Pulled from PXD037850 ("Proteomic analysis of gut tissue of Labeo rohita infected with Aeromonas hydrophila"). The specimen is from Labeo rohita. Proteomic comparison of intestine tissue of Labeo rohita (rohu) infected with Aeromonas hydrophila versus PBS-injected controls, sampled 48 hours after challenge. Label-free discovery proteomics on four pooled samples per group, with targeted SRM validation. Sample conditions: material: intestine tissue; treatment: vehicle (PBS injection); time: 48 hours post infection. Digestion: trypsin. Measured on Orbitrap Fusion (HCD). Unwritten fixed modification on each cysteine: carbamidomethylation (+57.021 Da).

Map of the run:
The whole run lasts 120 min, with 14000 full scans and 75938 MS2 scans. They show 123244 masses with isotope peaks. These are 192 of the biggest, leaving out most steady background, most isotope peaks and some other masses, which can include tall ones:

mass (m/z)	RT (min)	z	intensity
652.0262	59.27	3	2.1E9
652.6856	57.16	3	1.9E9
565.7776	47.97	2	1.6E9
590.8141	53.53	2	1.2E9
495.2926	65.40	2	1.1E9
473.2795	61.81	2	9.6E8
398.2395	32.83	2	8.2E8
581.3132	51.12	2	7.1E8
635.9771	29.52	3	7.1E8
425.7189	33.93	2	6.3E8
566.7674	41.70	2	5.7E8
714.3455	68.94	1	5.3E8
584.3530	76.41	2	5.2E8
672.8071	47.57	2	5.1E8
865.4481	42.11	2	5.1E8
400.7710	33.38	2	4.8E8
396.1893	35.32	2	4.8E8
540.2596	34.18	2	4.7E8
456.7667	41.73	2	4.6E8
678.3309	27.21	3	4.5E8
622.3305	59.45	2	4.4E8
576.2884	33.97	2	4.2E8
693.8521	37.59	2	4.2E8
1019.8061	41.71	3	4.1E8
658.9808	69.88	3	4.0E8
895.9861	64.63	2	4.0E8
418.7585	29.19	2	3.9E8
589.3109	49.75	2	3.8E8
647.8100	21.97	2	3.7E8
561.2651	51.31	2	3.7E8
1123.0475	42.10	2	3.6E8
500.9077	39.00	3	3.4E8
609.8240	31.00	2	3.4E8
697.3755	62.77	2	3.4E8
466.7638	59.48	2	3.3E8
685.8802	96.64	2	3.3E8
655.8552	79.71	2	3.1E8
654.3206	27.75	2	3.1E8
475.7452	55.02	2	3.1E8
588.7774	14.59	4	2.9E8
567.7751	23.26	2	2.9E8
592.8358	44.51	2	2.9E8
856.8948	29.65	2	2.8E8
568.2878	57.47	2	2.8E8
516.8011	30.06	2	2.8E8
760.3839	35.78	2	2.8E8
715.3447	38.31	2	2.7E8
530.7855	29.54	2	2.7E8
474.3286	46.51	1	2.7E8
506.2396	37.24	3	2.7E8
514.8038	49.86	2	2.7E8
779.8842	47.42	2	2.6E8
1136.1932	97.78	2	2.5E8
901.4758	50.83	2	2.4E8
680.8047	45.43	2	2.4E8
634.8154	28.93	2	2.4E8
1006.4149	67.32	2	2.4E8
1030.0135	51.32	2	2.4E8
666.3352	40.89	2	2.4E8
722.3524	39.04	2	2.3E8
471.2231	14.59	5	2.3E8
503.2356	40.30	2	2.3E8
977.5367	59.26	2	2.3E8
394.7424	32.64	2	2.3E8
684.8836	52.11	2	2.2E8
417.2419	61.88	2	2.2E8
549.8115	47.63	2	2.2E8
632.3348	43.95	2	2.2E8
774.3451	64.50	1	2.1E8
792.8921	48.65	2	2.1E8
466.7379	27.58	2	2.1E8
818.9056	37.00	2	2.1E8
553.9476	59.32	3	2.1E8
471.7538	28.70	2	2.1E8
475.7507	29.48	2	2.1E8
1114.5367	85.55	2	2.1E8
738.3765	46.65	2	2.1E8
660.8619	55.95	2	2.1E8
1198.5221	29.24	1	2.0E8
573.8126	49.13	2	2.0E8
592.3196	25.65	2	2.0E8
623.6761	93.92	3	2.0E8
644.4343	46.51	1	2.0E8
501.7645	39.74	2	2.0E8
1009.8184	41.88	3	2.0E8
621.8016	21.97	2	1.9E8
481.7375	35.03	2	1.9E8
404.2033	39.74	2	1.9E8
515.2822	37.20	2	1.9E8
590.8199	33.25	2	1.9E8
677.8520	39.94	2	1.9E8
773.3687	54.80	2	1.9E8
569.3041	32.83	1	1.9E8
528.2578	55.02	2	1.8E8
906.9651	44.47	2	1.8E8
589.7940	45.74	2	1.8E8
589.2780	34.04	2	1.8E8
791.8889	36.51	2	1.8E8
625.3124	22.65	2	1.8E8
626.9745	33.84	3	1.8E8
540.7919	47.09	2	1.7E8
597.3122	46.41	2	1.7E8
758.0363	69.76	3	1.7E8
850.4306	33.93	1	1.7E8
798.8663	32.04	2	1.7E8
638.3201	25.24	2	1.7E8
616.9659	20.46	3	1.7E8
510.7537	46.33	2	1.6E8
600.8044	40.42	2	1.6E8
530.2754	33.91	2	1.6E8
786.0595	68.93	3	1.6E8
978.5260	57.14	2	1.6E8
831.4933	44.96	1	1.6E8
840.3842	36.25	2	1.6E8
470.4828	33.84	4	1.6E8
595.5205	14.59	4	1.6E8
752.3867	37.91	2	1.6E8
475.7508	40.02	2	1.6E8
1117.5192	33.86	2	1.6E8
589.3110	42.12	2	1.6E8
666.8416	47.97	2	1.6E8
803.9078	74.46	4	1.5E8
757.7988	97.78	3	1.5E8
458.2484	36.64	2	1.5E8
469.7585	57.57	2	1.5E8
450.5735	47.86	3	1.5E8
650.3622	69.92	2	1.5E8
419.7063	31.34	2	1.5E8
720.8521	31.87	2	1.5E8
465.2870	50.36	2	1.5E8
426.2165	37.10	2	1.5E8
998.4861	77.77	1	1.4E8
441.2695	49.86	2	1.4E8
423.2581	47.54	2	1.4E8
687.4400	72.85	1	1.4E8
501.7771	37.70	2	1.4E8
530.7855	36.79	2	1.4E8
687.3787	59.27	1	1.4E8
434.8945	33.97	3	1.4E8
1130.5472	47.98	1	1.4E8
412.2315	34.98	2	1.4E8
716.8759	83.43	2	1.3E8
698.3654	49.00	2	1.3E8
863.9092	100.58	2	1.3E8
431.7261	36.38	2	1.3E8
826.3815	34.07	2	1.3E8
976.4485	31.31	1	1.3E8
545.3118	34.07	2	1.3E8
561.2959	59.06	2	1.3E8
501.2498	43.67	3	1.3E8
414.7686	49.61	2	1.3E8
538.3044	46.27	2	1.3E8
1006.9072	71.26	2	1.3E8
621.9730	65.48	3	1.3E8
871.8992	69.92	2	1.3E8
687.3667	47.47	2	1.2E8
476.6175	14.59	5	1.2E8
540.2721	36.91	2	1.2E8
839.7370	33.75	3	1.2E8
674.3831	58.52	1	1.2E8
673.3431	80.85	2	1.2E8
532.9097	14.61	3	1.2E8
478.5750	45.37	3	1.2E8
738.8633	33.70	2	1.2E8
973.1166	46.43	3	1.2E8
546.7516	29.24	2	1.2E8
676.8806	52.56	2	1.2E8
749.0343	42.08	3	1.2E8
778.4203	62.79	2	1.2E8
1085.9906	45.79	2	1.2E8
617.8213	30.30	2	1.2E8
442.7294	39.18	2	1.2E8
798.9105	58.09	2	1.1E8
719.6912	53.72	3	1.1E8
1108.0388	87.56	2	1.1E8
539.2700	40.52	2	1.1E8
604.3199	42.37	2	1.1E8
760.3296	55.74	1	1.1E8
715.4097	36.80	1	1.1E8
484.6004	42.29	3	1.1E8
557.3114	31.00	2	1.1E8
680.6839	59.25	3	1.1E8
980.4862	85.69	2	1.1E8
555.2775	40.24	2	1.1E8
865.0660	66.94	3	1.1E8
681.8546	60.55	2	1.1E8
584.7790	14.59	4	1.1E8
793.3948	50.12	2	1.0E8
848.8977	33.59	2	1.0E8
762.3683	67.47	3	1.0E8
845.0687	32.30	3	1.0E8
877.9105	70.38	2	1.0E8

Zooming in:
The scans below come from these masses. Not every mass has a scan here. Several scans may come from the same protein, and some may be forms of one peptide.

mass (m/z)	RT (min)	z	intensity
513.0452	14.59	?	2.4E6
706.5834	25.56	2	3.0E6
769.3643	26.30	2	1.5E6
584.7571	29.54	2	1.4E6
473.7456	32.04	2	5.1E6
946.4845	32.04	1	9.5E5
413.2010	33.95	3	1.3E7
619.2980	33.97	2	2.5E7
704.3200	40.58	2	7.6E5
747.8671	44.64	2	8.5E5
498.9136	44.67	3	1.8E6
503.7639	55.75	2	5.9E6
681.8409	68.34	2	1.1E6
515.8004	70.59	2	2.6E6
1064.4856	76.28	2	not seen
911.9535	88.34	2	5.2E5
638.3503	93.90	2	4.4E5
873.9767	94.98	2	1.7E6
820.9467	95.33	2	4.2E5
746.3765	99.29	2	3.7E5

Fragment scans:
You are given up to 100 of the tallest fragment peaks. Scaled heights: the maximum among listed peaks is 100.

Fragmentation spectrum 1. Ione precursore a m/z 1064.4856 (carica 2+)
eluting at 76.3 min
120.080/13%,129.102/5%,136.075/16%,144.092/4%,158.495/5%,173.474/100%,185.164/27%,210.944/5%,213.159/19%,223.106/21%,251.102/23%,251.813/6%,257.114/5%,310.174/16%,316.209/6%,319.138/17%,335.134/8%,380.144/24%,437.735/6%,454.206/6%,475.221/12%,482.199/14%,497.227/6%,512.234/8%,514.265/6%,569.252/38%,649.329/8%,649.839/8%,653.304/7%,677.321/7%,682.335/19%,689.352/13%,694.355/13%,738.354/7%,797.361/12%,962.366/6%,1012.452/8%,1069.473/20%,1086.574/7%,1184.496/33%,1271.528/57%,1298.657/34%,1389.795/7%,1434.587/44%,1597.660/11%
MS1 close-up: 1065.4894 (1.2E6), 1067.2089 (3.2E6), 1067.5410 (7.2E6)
Assigned peaks: y2 +YK (310.17), y4 +SD (512.23), y5 +G (569.25), y6 +I (682.34), y7 +D (797.36), y9 +NT (1012.45), y10 +G (1069.47), y11 +N[Deamidated] (1184.50), y12 +S (1271.53), y13 +Y (1434.59), y14 +Y (1597.66), b2 +VL (213.16), b6 (694.36), y1-H2O (129.10), b5-NH3 (514.27), b6-NH3 (677.32), a2 (185.16), internal YS-CO (223.11), internal YS (251.10), internal FGN (319.14), internal GNY (335.13), internal FGNY (482.20), immonium F (120.08), immonium Y (136.08)
Best hit: VLFGNYYSN[Deamidated]GNTDIGSDYK
Confidence: 90%
Source protein: Cell surface A33 antigen (H4Q32_008410, A0ABQ8MCZ9)

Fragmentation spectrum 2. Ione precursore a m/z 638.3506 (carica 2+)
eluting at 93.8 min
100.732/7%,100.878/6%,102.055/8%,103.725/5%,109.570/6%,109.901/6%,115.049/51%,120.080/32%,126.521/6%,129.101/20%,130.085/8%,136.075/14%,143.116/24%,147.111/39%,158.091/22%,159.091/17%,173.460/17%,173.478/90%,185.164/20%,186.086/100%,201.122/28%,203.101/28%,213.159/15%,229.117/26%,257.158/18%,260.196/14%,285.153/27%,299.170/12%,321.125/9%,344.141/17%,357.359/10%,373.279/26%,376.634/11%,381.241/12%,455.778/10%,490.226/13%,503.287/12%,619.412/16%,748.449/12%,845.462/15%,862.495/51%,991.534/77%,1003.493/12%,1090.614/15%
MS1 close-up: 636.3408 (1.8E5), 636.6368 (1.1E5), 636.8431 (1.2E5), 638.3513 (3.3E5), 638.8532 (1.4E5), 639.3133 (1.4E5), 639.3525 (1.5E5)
Assigned peaks: y1 +K (147.11), y2 +L (260.20), y3 +L (373.28), y5 +FV (619.41), y6 +E (748.45), y7 +N (862.50), y8 +E (991.53), y9 +V (1090.61), b1 +[Carbamyl]-A (115.05), b2 +A (186.09), b3 +V (285.15), y1-H2O (129.10), y1-NH3 (130.09), y7-NH3 (845.46), a2 (158.09), a3 (257.16), internal VL-CO (185.16), internal VE-CO (201.12), internal VL (213.16), internal VE (229.12), internal NEFV (490.23), immonium E (102.06), immonium F (120.08)
Best hit: [Carbamyl]-AAVENEFVLLK
Confidence: 85%
Lower-ranked matches: something else (15%)
Source protein: Intermediate filament protein ON3 (H4Q32_015946, A0ABQ8LH71)

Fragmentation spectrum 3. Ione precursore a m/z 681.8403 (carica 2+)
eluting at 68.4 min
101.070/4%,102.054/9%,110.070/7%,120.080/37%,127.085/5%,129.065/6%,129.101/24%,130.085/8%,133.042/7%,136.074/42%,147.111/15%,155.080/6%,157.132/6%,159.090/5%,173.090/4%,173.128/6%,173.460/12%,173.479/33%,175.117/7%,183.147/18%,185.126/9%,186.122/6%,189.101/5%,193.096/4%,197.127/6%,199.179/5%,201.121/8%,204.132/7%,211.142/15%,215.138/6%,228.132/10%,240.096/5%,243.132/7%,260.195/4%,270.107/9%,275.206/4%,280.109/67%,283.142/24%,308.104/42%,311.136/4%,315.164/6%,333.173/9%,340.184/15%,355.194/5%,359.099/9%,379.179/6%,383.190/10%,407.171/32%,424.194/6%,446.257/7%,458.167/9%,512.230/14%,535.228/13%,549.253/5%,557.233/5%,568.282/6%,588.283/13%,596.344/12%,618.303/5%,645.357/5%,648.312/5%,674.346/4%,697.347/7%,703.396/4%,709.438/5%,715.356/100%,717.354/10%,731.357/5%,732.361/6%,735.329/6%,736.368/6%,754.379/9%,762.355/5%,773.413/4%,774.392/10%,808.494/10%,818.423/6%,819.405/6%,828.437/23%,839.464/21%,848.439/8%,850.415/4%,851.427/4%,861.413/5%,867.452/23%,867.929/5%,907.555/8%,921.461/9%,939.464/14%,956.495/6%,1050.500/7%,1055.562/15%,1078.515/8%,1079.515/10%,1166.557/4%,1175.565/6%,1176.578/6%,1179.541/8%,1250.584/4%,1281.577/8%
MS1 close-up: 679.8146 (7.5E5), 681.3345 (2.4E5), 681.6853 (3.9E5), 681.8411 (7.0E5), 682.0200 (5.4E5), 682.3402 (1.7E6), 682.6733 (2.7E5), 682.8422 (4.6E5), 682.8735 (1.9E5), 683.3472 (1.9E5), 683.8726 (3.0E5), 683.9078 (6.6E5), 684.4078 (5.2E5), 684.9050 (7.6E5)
Assigned peaks: y1 +K (147.11), y2 +G (204.13), y3 +E (333.17), y4 +I (446.26), y6 +GD (618.30), y7 +P (715.36), y8 +I (828.44), y9 +Q (956.50), y10 +V (1055.56), b2 +CF (308.10), b3 +V (407.17), b4 +Q (535.23), b5 +I (648.31), y1-H2O (129.10), y1-NH3 (130.09), y2-H2O (186.12), y3-H2O (315.16), y7-H2O (697.35), y9-NH3 (939.46), a1 (133.04), a2 (280.11), a3 (379.18), internal PGD (270.11), internal IPGD (383.19), internal PGDIE (512.23), immonium Q (101.07), immonium E (102.05), immonium F (120.08)
Best hit: CFVQIPGDIEGK
Confidence: 99%
Source protein: Cell surface A33 antigen (H4Q32_008410, A0ABQ8MCZ9)

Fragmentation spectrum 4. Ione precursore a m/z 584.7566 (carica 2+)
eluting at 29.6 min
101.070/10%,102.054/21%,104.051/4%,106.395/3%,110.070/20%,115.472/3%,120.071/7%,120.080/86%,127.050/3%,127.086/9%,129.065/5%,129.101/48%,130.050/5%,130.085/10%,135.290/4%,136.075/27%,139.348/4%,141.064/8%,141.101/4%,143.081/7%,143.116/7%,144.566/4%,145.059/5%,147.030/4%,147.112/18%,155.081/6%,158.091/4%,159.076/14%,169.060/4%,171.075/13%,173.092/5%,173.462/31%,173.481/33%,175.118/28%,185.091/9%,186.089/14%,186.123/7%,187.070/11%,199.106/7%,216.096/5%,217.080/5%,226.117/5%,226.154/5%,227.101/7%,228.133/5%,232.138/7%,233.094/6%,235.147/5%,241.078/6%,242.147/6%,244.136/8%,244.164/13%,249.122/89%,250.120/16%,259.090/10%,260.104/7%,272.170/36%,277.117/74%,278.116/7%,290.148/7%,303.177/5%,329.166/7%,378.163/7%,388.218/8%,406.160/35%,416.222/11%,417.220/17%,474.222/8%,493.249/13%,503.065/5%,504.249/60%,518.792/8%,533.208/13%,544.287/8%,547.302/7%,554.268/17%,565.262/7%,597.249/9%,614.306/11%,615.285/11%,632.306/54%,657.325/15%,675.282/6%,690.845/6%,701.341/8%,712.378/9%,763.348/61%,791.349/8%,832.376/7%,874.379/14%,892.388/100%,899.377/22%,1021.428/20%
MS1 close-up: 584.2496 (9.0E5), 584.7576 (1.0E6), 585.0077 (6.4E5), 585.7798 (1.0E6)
Assigned peaks: y1 +R (175.12), y2 +G (232.14), y3 +A (303.18), y4 +N (417.22), y5 +S (504.25), y6 +Q (632.31), y7 +M (763.35), y8 +E (892.39), y9 +E (1021.43), b2 +FE (277.12), b3 +E (406.16), y1-NH3 (158.09), y6-NH3 (615.29), y8-H2O (874.38), a2 (249.12), a3 (378.16), internal AG (129.07), internal QS (216.10), internal EE-H2O (241.08), internal EE (259.09), internal MQ (260.10), immonium Q (101.07), immonium E (102.05), immonium M (104.05), immonium F (120.08)
Best hit: FEEMQSNAGR
Confidence: 99%
Source protein: Intermediate filament protein ON3 (H4Q32_015946, A0ABQ8LH71)

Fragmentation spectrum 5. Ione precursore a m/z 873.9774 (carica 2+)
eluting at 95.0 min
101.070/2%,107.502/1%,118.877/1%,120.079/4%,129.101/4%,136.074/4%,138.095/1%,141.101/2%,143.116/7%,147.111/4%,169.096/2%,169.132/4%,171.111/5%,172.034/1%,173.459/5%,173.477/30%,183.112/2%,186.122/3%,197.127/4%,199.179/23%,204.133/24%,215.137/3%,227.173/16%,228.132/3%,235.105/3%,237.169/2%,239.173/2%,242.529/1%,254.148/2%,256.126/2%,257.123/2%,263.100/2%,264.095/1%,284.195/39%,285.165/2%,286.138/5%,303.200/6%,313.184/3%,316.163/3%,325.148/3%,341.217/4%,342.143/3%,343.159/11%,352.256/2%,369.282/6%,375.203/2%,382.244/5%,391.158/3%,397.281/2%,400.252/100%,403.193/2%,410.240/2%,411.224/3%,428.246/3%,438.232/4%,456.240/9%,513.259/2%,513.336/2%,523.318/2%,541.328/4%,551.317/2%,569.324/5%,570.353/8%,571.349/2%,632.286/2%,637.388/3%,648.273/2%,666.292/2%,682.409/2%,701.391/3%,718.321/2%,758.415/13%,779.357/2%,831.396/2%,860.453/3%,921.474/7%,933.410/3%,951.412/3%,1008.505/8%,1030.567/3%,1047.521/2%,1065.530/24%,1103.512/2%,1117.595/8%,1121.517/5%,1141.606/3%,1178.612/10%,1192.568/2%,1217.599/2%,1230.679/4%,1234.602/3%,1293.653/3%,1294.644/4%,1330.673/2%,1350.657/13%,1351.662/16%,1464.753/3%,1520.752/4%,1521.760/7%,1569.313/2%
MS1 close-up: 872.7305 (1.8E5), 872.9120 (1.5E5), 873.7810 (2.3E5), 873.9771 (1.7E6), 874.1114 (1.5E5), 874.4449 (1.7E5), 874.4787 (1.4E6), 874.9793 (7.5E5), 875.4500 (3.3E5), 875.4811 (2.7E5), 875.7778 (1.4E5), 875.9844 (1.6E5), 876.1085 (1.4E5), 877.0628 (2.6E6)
Assigned peaks: y1 +K (147.11), y2 +G (204.13), y3 +V (303.20), y4 +P (400.25), y5 +I (513.34), y6 +G (570.35), y7 +M (701.39), y8 +G (758.42), y9 +Y (921.47), y10 +S (1008.51), y11 +G (1065.53), y12 +L (1178.61), y14 +GD (1350.66), y16 +GL (1520.75), b2 +IL (227.17), b3 +G (284.20), b4 +L (397.28), b6 +GD (569.32), b7 +L (682.41), b13 (1234.60), y1-H2O (129.10), y2-H2O (186.12), y4-H2O (382.24), y11-H2O (1047.52), b6-H2O (551.32), a2 (199.18), a4 (369.28), a6 (541.33), internal LG-CO (143.12), internal PV-CO (169.13), internal LG (171.11), internal PV (197.13), internal GLG (228.13), internal PVG (254.15), internal LGD (286.14), internal LGLG (341.22), internal GLGD (343.16), immonium Y (136.07), y14 13C (1351.66)
Best hit: ILGLGDLGSYGMGIPVGK
Confidence: 99%
Source protein: a variant or close relative of Malic enzyme (ROHU_016774, A0A498NJ16)
Probably co-isolated: DFQQLSAVEQELLTK [z=2] - b2 (263.10), b3 (391.16), y9 (1030.57), y10 (1117.60), y11 (1230.68)

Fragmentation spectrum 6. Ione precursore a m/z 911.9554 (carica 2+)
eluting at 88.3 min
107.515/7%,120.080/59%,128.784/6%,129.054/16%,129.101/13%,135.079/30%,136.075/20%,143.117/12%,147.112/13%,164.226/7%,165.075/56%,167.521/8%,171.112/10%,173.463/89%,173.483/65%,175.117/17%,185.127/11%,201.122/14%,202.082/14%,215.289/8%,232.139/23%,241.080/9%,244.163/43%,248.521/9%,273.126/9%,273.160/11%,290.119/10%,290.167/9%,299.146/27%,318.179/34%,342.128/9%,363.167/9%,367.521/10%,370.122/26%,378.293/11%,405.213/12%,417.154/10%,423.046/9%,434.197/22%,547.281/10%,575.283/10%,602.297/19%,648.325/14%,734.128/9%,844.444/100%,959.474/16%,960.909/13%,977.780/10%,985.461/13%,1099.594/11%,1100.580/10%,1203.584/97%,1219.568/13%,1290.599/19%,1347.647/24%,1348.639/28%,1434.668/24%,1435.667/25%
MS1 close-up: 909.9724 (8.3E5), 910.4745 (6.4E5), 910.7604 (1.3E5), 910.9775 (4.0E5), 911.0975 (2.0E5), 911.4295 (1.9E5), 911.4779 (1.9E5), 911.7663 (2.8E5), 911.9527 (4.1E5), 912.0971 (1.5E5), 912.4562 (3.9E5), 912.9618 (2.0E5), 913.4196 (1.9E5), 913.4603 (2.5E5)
Assigned peaks: y1 +R (175.12), y2 +G (232.14), y4 +SD (434.20), y5 +L (547.28), y6 +T (648.33), y8 +PV (844.44), y9 +D (959.47), y11 +PF (1203.58), y11++ (602.30), y13 +GS (1347.65), y14 +S (1434.67), b2 +GI (171.11), b3 +F (318.18), a2 (143.12), internal FASG (363.17), immonium F (120.08), y13 13C (1348.64), y14 13C (1435.67)
Best hit: GIFASGSPFDPVTLSDGR
Confidence: 99%
Source protein: Malic enzyme (ROHU_016774, A0A498NJ16)

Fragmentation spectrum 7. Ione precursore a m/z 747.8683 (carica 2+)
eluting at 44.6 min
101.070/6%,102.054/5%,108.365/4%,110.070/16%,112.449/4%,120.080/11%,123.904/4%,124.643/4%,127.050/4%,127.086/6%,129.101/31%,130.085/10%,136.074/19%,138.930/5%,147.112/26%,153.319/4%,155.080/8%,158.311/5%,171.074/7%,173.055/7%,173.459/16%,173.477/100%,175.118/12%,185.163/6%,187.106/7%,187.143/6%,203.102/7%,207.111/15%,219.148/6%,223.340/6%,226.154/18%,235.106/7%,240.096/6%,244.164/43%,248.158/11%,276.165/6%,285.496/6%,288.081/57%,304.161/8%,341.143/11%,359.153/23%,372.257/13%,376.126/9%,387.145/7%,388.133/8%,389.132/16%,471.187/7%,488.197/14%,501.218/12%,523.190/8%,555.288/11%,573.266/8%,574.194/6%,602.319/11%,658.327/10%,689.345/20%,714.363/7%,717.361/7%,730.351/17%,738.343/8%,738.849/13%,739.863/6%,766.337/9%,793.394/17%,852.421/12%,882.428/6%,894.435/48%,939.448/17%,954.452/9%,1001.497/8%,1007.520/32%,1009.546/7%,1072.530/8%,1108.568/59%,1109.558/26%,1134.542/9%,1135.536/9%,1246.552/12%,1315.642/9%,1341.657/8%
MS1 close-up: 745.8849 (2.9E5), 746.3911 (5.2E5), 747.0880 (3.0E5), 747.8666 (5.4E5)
Assigned peaks: y1 +K (147.11), y2 +P (244.16), y3 +K (372.26), y6 +CNF (793.39), y7 +T (894.44), y8 +L (1007.52), y9 +T (1108.57), b2 +GD (173.06), b3 +D (288.08), b4 +V (387.15), b5 +T (488.20), y1-H2O (129.10), y1-NH3 (130.09), y2-H2O (226.15), a4 (359.15), parent-H2O++ (738.85), internal TCN (376.13), internal TCNF (523.19), immonium F (120.08)
Best hit: GDDVTLTCNFKPK
Confidence: 99%
Source protein: Cell surface A33 antigen (H4Q32_008410, A0ABQ8MCZ9)

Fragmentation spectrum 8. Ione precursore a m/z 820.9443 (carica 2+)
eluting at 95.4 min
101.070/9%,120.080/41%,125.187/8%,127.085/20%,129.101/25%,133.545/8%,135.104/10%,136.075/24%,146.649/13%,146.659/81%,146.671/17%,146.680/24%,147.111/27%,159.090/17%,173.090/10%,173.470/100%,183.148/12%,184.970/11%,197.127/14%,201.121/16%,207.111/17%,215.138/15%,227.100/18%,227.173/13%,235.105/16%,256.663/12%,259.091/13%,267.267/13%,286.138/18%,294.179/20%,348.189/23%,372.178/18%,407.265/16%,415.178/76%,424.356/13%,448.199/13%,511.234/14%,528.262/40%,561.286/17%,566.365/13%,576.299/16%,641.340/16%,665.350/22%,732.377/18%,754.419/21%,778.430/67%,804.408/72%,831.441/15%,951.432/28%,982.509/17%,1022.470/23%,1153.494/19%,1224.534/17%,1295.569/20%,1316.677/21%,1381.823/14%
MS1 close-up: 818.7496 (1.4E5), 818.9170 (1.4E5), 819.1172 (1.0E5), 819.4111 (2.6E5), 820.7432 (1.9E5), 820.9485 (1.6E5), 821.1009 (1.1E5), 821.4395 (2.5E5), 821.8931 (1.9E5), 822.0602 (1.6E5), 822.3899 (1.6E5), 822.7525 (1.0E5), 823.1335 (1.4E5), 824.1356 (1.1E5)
Assigned peaks: no ion series assigned
Best hit: none found

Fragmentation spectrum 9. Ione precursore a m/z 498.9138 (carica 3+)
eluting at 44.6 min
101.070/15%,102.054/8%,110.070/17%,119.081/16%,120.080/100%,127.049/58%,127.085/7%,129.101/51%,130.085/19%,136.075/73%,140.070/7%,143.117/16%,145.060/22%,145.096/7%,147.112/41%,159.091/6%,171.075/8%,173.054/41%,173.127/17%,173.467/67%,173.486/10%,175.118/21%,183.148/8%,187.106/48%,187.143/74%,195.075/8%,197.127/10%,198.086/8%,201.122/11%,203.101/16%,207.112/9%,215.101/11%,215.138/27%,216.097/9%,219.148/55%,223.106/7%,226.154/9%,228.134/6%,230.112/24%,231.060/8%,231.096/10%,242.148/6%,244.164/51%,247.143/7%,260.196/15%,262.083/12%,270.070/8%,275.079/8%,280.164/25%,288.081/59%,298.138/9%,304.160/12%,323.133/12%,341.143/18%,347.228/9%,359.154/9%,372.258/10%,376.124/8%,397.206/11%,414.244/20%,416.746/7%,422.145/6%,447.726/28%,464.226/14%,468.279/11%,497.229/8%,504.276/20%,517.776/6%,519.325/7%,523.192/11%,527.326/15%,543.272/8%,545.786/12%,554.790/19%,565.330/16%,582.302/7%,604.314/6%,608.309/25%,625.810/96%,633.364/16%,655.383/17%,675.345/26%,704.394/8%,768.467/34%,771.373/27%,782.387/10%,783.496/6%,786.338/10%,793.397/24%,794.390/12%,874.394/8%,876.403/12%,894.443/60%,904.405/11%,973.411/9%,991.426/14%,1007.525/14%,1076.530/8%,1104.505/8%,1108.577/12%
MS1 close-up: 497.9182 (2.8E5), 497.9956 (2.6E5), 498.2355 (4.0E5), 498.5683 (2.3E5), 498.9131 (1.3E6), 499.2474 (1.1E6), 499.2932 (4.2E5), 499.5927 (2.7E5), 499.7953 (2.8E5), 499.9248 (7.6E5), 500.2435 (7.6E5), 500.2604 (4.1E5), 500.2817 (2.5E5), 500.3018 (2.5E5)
The same neutral mass as scan 7, at another charge and at about the same time. Recurring here: scan 7's b3, y1, y2, y3, y6, y7, y8 and y9.
Assigned peaks: y1 +K (147.11), y2 +P (244.16), y3 +K (372.26), y4 +F (519.33), y5 +N (633.36), y6 +C (793.40), y6++ (397.21), y7 +T (894.44), y7++ (447.73), y8 +L (1007.53), y9 +T (1108.58), y9++ (554.79), b2 +GD (173.05), b3 +D (288.08), y1-H2O (129.10), y1-NH3 (130.09), y2-H2O (226.15), y9-H2O++ (545.79), b3-H2O (270.07), a2 (145.06), internal TCN (376.12), internal CNF (422.15), internal TCNF (523.19), immonium F (120.08)
Best hit: GDDVTLTCNFKPK
Confidence: 99%
Source protein: Cell surface A33 antigen (H4Q32_008410, A0ABQ8MCZ9)

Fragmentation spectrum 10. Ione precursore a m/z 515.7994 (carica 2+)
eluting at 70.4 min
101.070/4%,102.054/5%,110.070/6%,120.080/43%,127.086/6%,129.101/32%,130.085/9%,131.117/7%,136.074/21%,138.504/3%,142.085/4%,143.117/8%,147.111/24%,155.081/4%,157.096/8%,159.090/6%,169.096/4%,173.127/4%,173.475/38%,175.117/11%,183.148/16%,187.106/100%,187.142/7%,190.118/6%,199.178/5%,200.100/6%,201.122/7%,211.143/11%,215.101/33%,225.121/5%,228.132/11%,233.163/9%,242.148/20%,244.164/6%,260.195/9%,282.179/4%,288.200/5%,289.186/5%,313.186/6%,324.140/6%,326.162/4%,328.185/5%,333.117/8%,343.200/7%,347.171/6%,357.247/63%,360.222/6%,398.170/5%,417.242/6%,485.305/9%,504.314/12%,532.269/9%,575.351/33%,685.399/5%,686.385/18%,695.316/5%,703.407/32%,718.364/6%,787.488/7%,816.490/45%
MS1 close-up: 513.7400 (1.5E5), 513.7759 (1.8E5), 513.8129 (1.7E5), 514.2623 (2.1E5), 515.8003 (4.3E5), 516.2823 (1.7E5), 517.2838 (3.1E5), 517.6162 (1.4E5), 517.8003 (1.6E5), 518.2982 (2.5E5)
Assigned peaks: y1 +K (147.11), y2 +I (260.20), y3 +P (357.25), y4 +F (504.31), y5 +A (575.35), y6 +Q (703.41), y7 +I (816.49), b2 +DV (215.10), b3 +I (328.19), y1-H2O (129.10), y1-NH3 (130.09), y6-NH3 (686.39), a2 (187.11), internal PI-CO (183.15), internal QA (200.10), internal PI (211.14), internal IQ (242.15), internal IQA (313.19), internal QAF (347.17), immonium Q (101.07), immonium F (120.08)
Best hit: DVIQAFPIK
Confidence: 99%
Source protein: Cell surface A33 antigen (H4Q32_008410, A0ABQ8MCZ9)

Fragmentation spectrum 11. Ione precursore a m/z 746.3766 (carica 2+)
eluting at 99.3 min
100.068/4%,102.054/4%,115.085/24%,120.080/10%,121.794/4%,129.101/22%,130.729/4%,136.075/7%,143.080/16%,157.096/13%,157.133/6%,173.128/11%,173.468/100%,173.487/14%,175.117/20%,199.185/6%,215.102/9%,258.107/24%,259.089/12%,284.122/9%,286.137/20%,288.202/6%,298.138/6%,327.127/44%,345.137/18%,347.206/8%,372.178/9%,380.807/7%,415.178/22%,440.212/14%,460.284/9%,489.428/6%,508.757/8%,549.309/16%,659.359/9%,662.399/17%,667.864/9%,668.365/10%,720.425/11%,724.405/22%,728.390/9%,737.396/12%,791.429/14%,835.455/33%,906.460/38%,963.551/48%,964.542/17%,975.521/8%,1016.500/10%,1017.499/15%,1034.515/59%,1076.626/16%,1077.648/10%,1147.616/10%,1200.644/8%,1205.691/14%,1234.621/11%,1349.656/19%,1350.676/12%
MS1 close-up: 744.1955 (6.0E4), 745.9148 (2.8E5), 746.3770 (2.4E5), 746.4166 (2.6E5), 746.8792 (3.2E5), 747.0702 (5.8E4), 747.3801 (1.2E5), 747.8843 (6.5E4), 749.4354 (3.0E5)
Assigned peaks: y1 +R (175.12), y2 +L (288.20), y4 +NF (549.31), y5 +I (662.40), y6 +E (791.43), y7 +D (906.46), y8 +Q (1034.52), y10 +SL (1234.62), y11 +D (1349.66), b1 +[Carbamyl]-V (143.08), b2 +D (258.11), b3 +S (345.14), y8-H2O (1016.50), y8-NH3 (1017.50), y8-H2O++ (508.76), b3-H2O (327.13), b4-H2O (440.21), a1 (115.09), immonium E (102.05), immonium F (120.08)
Best hit: [Carbamyl]-VDSLQDEINFLR
Confidence: 90%
Source protein: Intermediate filament protein ON3 (H4Q32_015946, A0ABQ8LH71)

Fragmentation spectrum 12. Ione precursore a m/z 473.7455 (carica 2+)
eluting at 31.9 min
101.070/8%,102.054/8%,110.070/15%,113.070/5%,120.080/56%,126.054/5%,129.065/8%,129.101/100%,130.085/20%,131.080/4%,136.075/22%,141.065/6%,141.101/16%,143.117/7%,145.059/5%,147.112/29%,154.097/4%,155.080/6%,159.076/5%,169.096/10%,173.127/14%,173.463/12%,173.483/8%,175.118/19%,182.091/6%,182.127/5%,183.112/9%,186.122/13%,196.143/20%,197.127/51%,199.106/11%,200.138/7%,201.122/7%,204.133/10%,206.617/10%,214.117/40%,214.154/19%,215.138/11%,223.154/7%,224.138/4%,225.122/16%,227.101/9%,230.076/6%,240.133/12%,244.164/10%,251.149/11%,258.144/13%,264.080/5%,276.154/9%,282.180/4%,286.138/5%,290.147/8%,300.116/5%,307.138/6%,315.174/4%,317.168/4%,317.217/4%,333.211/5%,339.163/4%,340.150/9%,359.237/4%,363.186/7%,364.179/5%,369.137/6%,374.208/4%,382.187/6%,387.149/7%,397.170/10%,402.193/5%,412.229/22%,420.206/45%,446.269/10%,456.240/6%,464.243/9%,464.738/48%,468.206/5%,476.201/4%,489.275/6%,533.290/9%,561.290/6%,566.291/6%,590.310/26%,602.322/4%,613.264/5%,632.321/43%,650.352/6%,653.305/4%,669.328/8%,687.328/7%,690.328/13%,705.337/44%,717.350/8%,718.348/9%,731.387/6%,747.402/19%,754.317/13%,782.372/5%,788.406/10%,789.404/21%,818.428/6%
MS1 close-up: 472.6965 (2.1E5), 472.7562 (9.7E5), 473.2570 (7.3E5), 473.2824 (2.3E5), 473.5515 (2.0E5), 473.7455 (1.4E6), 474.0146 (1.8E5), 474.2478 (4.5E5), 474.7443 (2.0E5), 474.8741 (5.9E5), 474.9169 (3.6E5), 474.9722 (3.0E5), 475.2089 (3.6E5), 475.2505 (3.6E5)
Assigned peaks: y1 +K (147.11), y2 +E (276.15), y3 +S (363.19), y4 +G (420.21), y5 +L (533.29), y6 +G (590.31), y7 +D (705.34), y8 +L (818.43), y1-H2O (129.10), y1-NH3 (130.09), y2-H2O (258.14), y4-H2O (402.19), y7-H2O (687.33), b2-H2O (224.14), b2-NH3 (225.12), b3-H2O (339.16), b3-NH3 (340.15), b4-NH3 (397.17), b6-H2O (566.29), a1 (101.07), a2 (214.15), parent-H2O++ (464.74), internal LDG (286.14), immonium E (102.05)
Best hit: QLDGLGSEK
Confidence: 99%
Source protein: Intermediate filament protein ON3 (H4Q32_015946, A0ABQ8LH71)

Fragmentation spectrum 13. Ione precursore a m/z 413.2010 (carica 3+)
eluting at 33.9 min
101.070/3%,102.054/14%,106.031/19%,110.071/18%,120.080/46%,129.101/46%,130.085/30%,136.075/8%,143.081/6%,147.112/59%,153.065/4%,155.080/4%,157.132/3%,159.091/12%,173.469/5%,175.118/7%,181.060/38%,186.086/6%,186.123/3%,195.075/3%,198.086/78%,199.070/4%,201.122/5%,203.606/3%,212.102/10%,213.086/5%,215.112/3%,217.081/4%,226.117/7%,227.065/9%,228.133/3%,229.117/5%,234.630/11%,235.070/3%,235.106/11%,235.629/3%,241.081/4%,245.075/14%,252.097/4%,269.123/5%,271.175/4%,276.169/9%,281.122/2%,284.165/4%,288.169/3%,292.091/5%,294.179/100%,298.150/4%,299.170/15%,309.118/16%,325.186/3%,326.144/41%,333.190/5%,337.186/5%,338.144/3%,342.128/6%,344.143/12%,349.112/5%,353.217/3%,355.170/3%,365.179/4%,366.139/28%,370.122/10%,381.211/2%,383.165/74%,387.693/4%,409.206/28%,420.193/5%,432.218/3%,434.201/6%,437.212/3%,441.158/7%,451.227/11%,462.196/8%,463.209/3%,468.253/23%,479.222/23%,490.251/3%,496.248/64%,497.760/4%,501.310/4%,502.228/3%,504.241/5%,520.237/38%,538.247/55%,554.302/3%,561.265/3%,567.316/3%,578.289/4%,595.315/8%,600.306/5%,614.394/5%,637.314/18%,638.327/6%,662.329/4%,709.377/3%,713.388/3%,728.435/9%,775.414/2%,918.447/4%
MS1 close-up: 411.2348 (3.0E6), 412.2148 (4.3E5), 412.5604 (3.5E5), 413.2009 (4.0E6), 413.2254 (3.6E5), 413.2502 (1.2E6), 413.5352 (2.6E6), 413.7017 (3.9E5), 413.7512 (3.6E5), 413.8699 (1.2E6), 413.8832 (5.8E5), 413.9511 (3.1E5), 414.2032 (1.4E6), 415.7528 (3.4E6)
Assigned peaks: y1 +K (147.11), y2 +F (294.18), y3 +D (409.21), y4 +E (538.25), y5 +V (637.31), y1-H2O (129.10), y1-NH3 (130.09), y2-H2O (276.17), y4-H2O (520.24), internal VED (344.14), immonium Q (101.07), immonium E (102.05), immonium F (120.08)
Best hit: NMQNLVEDFK
Confidence: 99%
Source protein: Intermediate filament protein ON3 (H4Q32_015946, A0ABQ8LH71)

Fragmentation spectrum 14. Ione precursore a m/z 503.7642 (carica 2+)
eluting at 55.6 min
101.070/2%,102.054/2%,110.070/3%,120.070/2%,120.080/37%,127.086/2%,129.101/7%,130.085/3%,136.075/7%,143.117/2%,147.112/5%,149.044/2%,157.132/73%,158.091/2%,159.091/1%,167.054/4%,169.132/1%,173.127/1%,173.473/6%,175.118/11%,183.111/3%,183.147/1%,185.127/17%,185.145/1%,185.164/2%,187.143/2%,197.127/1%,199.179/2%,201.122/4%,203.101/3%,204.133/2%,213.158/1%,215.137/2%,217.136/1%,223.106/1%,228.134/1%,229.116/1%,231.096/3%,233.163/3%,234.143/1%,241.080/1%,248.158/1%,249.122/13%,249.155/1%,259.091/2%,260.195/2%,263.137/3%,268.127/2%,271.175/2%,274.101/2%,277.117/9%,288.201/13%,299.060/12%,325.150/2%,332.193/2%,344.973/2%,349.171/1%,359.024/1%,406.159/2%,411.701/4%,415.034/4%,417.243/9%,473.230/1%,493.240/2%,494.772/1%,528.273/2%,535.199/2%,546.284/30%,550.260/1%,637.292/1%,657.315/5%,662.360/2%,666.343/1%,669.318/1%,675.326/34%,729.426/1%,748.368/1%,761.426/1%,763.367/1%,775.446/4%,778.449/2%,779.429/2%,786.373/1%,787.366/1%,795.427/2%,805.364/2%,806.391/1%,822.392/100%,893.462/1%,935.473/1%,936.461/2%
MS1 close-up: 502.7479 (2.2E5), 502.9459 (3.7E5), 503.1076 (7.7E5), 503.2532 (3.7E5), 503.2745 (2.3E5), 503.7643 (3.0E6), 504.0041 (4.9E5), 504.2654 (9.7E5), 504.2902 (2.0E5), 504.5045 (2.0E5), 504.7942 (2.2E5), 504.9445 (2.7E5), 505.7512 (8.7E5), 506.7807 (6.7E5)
Assigned peaks: y1 +R (175.12), y2 +L (288.20), y3 +E (417.24), y4 +E (546.28), y5 +E (675.33), y6 +F (822.39), y6++ (411.70), y7 +I (935.47), b2 +AI (185.13), b3 +F (332.19), y1-NH3 (158.09), y2-NH3 (271.18), y4-H2O (528.27), y5-H2O (657.32), y6-NH3 (805.36), a2 (157.13), internal EE-CO (231.10), internal EE-H2O (241.08), internal FE-CO (249.12), internal EE (259.09), internal FE (277.12), internal FEE (406.16), internal FEEE (535.20), immonium E (102.05), immonium F (120.08)
Best hit: AIFEEELR
Confidence: 99%
Source protein: Intermediate filament protein ON3 (H4Q32_015946, A0ABQ8LH71)

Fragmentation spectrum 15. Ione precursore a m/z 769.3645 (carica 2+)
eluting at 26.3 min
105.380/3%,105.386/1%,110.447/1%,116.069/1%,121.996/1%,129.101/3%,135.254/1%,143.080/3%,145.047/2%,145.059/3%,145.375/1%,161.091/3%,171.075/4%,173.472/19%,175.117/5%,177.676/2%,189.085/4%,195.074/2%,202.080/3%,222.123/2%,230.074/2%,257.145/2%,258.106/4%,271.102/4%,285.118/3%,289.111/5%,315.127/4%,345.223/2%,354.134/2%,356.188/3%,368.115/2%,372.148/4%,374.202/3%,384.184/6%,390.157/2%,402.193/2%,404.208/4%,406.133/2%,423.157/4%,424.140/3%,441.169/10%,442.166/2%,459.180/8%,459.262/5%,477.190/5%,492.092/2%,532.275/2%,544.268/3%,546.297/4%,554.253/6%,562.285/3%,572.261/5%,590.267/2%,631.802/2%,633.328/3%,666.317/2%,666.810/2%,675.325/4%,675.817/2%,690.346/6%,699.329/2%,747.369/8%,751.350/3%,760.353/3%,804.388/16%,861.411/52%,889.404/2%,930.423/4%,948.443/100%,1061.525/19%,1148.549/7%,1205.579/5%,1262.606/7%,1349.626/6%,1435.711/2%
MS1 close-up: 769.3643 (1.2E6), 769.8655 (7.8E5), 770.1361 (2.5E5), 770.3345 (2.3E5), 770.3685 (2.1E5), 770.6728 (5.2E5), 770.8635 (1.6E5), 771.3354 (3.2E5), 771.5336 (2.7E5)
Assigned peaks: y1 +R (175.12), y3 +GI (345.22), y5 +GG (459.26), y6 +S (546.30), y7 +S (633.33), y8 +G (690.35), y9 +G (747.37), y10 +G (804.39), y11 +G (861.41), y12 +S (948.44), y13 +I (1061.53), y14 +S (1148.55), y15 +G (1205.58), y16 +G (1262.61), y16++ (631.80), y17 +S (1349.63), y17++ (675.33), b2 +ST (189.09), b5 +SGG (390.16), b6 +S (477.19), b7 +I (590.27), y12-H2O (930.42), y17-H2O++ (666.32), y17-NH3++ (666.81), b2-H2O (171.08), b3-H2O (258.11), b4-H2O (315.13), b5-H2O (372.15), b6-H2O (459.18), b7-H2O (572.26), a2 (161.09), parent-H2O++ (760.35), internal SG (145.06), internal SGG (202.08), internal SGGS (289.11)
Best hit: STSGGSISGGGGSSGGGIR
Confidence: 99%
Source protein: Intermediate filament protein ON3 (H4Q32_015946, A0ABQ8LH71)

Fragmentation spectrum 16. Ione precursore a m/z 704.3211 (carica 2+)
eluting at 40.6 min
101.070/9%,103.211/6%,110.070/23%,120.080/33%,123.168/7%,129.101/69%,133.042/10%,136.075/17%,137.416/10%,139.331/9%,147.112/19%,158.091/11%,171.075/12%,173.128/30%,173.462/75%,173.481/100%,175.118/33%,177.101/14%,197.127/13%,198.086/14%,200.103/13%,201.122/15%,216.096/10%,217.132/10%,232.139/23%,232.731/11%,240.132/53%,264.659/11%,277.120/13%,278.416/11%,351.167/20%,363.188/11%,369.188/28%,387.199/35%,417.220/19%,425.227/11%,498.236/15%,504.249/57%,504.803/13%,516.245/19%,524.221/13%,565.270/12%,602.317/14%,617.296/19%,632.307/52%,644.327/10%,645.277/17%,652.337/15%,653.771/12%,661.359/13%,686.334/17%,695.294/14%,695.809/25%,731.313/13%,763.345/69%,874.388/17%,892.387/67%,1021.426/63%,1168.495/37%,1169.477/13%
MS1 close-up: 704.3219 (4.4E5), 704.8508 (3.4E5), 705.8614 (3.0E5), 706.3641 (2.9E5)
Against scan 4, the neutral mass is about 239.13 Da heavier. Recurring here: that scan's y1, y2, y4, y5, y6, y7, y8 and y9. Shifted by that mass: scan 4's b2 to 516.25 (b4 here), b3 to 645.28 (b5 here).
Assigned peaks: y1 +R (175.12), y2 +G (232.14), y4 +NA (417.22), y5 +S (504.25), y6 +Q (632.31), y7 +M (763.35), y8 +E (892.39), y9 +E (1021.43), y10 +F (1168.50), b2 +[Gln->pyro-Glu]-QK (240.13), b3 +F (387.20), b4 +E (516.25), b5 +E (645.28), y1-NH3 (158.09), y8-H2O (874.39), b3-H2O (369.19), b4-H2O (498.24), parent-NH3++ (695.81), internal QS-H2O (198.09), internal QS (216.10), immonium Q (101.07), immonium F (120.08)
Best hit: [Gln->pyro-Glu]-QKFEEMQSNAGR
Confidence: 99%
Source protein: Intermediate filament protein ON3 (H4Q32_015946, A0ABQ8LH71)

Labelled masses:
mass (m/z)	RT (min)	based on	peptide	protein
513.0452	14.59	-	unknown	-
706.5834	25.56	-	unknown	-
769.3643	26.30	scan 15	STSGGSISGGGGSSGGGIR	Intermediate filament protein ON3 (A0ABQ8LH71)
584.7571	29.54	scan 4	FEEMQSNAGR	Intermediate filament protein ON3 (A0ABQ8LH71)
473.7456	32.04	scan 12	QLDGLGSEK	Intermediate filament protein ON3 (A0ABQ8LH71)
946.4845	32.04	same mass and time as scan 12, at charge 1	QLDGLGSEK	Intermediate filament protein ON3 (A0ABQ8LH71)
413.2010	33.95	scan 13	NMQNLVEDFK	Intermediate filament protein ON3 (A0ABQ8LH71)
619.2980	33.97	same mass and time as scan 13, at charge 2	NMQNLVEDFK	Intermediate filament protein ON3 (A0ABQ8LH71)
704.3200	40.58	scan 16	[Gln->pyro-Glu]-QKFEEMQSNAGR	Intermediate filament protein ON3 (A0ABQ8LH71)
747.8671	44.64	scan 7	GDDVTLTCNFKPK	Cell surface A33 antigen (A0ABQ8MCZ9)
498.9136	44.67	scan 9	GDDVTLTCNFKPK	Cell surface A33 antigen (A0ABQ8MCZ9)
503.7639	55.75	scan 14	AIFEEELR	Intermediate filament protein ON3 (A0ABQ8LH71)
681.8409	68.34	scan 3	CFVQIPGDIEGK	Cell surface A33 antigen (A0ABQ8MCZ9)
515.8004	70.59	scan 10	DVIQAFPIK	Cell surface A33 antigen (A0ABQ8MCZ9)
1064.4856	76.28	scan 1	VLFGNYYSN[Deamidated]GNTDIGSDYK	Cell surface A33 antigen (A0ABQ8MCZ9)
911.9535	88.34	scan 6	GIFASGSPFDPVTLSDGR	Malic enzyme (A0A498NJ16)
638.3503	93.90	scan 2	[Carbamyl]-AAVENEFVLLK	Intermediate filament protein ON3 (A0ABQ8LH71)
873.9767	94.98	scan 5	ILGLGDLGSYGMGIPVGK	a variant or close relative of Malic enzyme (A0A498NJ16)
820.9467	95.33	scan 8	unknown	-
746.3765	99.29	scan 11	[Carbamyl]-VDSLQDEINFLR	Intermediate filament protein ON3 (A0ABQ8LH71)

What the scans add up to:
- Scans 1, 3, 7, 9 and 10: 4 peptides of Cell surface A33 antigen (H4Q32_008410, A0ABQ8MCZ9). These scans cover residues 21-33, 56-74, 105-116 and 170-178 of its 455 residues.
- Scans 2, 4, 11, 12, 13, 14, 15 and 16: 8 peptides of Intermediate filament protein ON3 (H4Q32_015946, A0ABQ8LH71). These scans cover residues 10-28, 227-235, 244-253, 264-274, 291-310 and 361-372 of its 687 residues.
- Scans 5 and 6: 2 peptides of Malic enzyme (ROHU_016774, A0A498NJ16) or of its close relatives.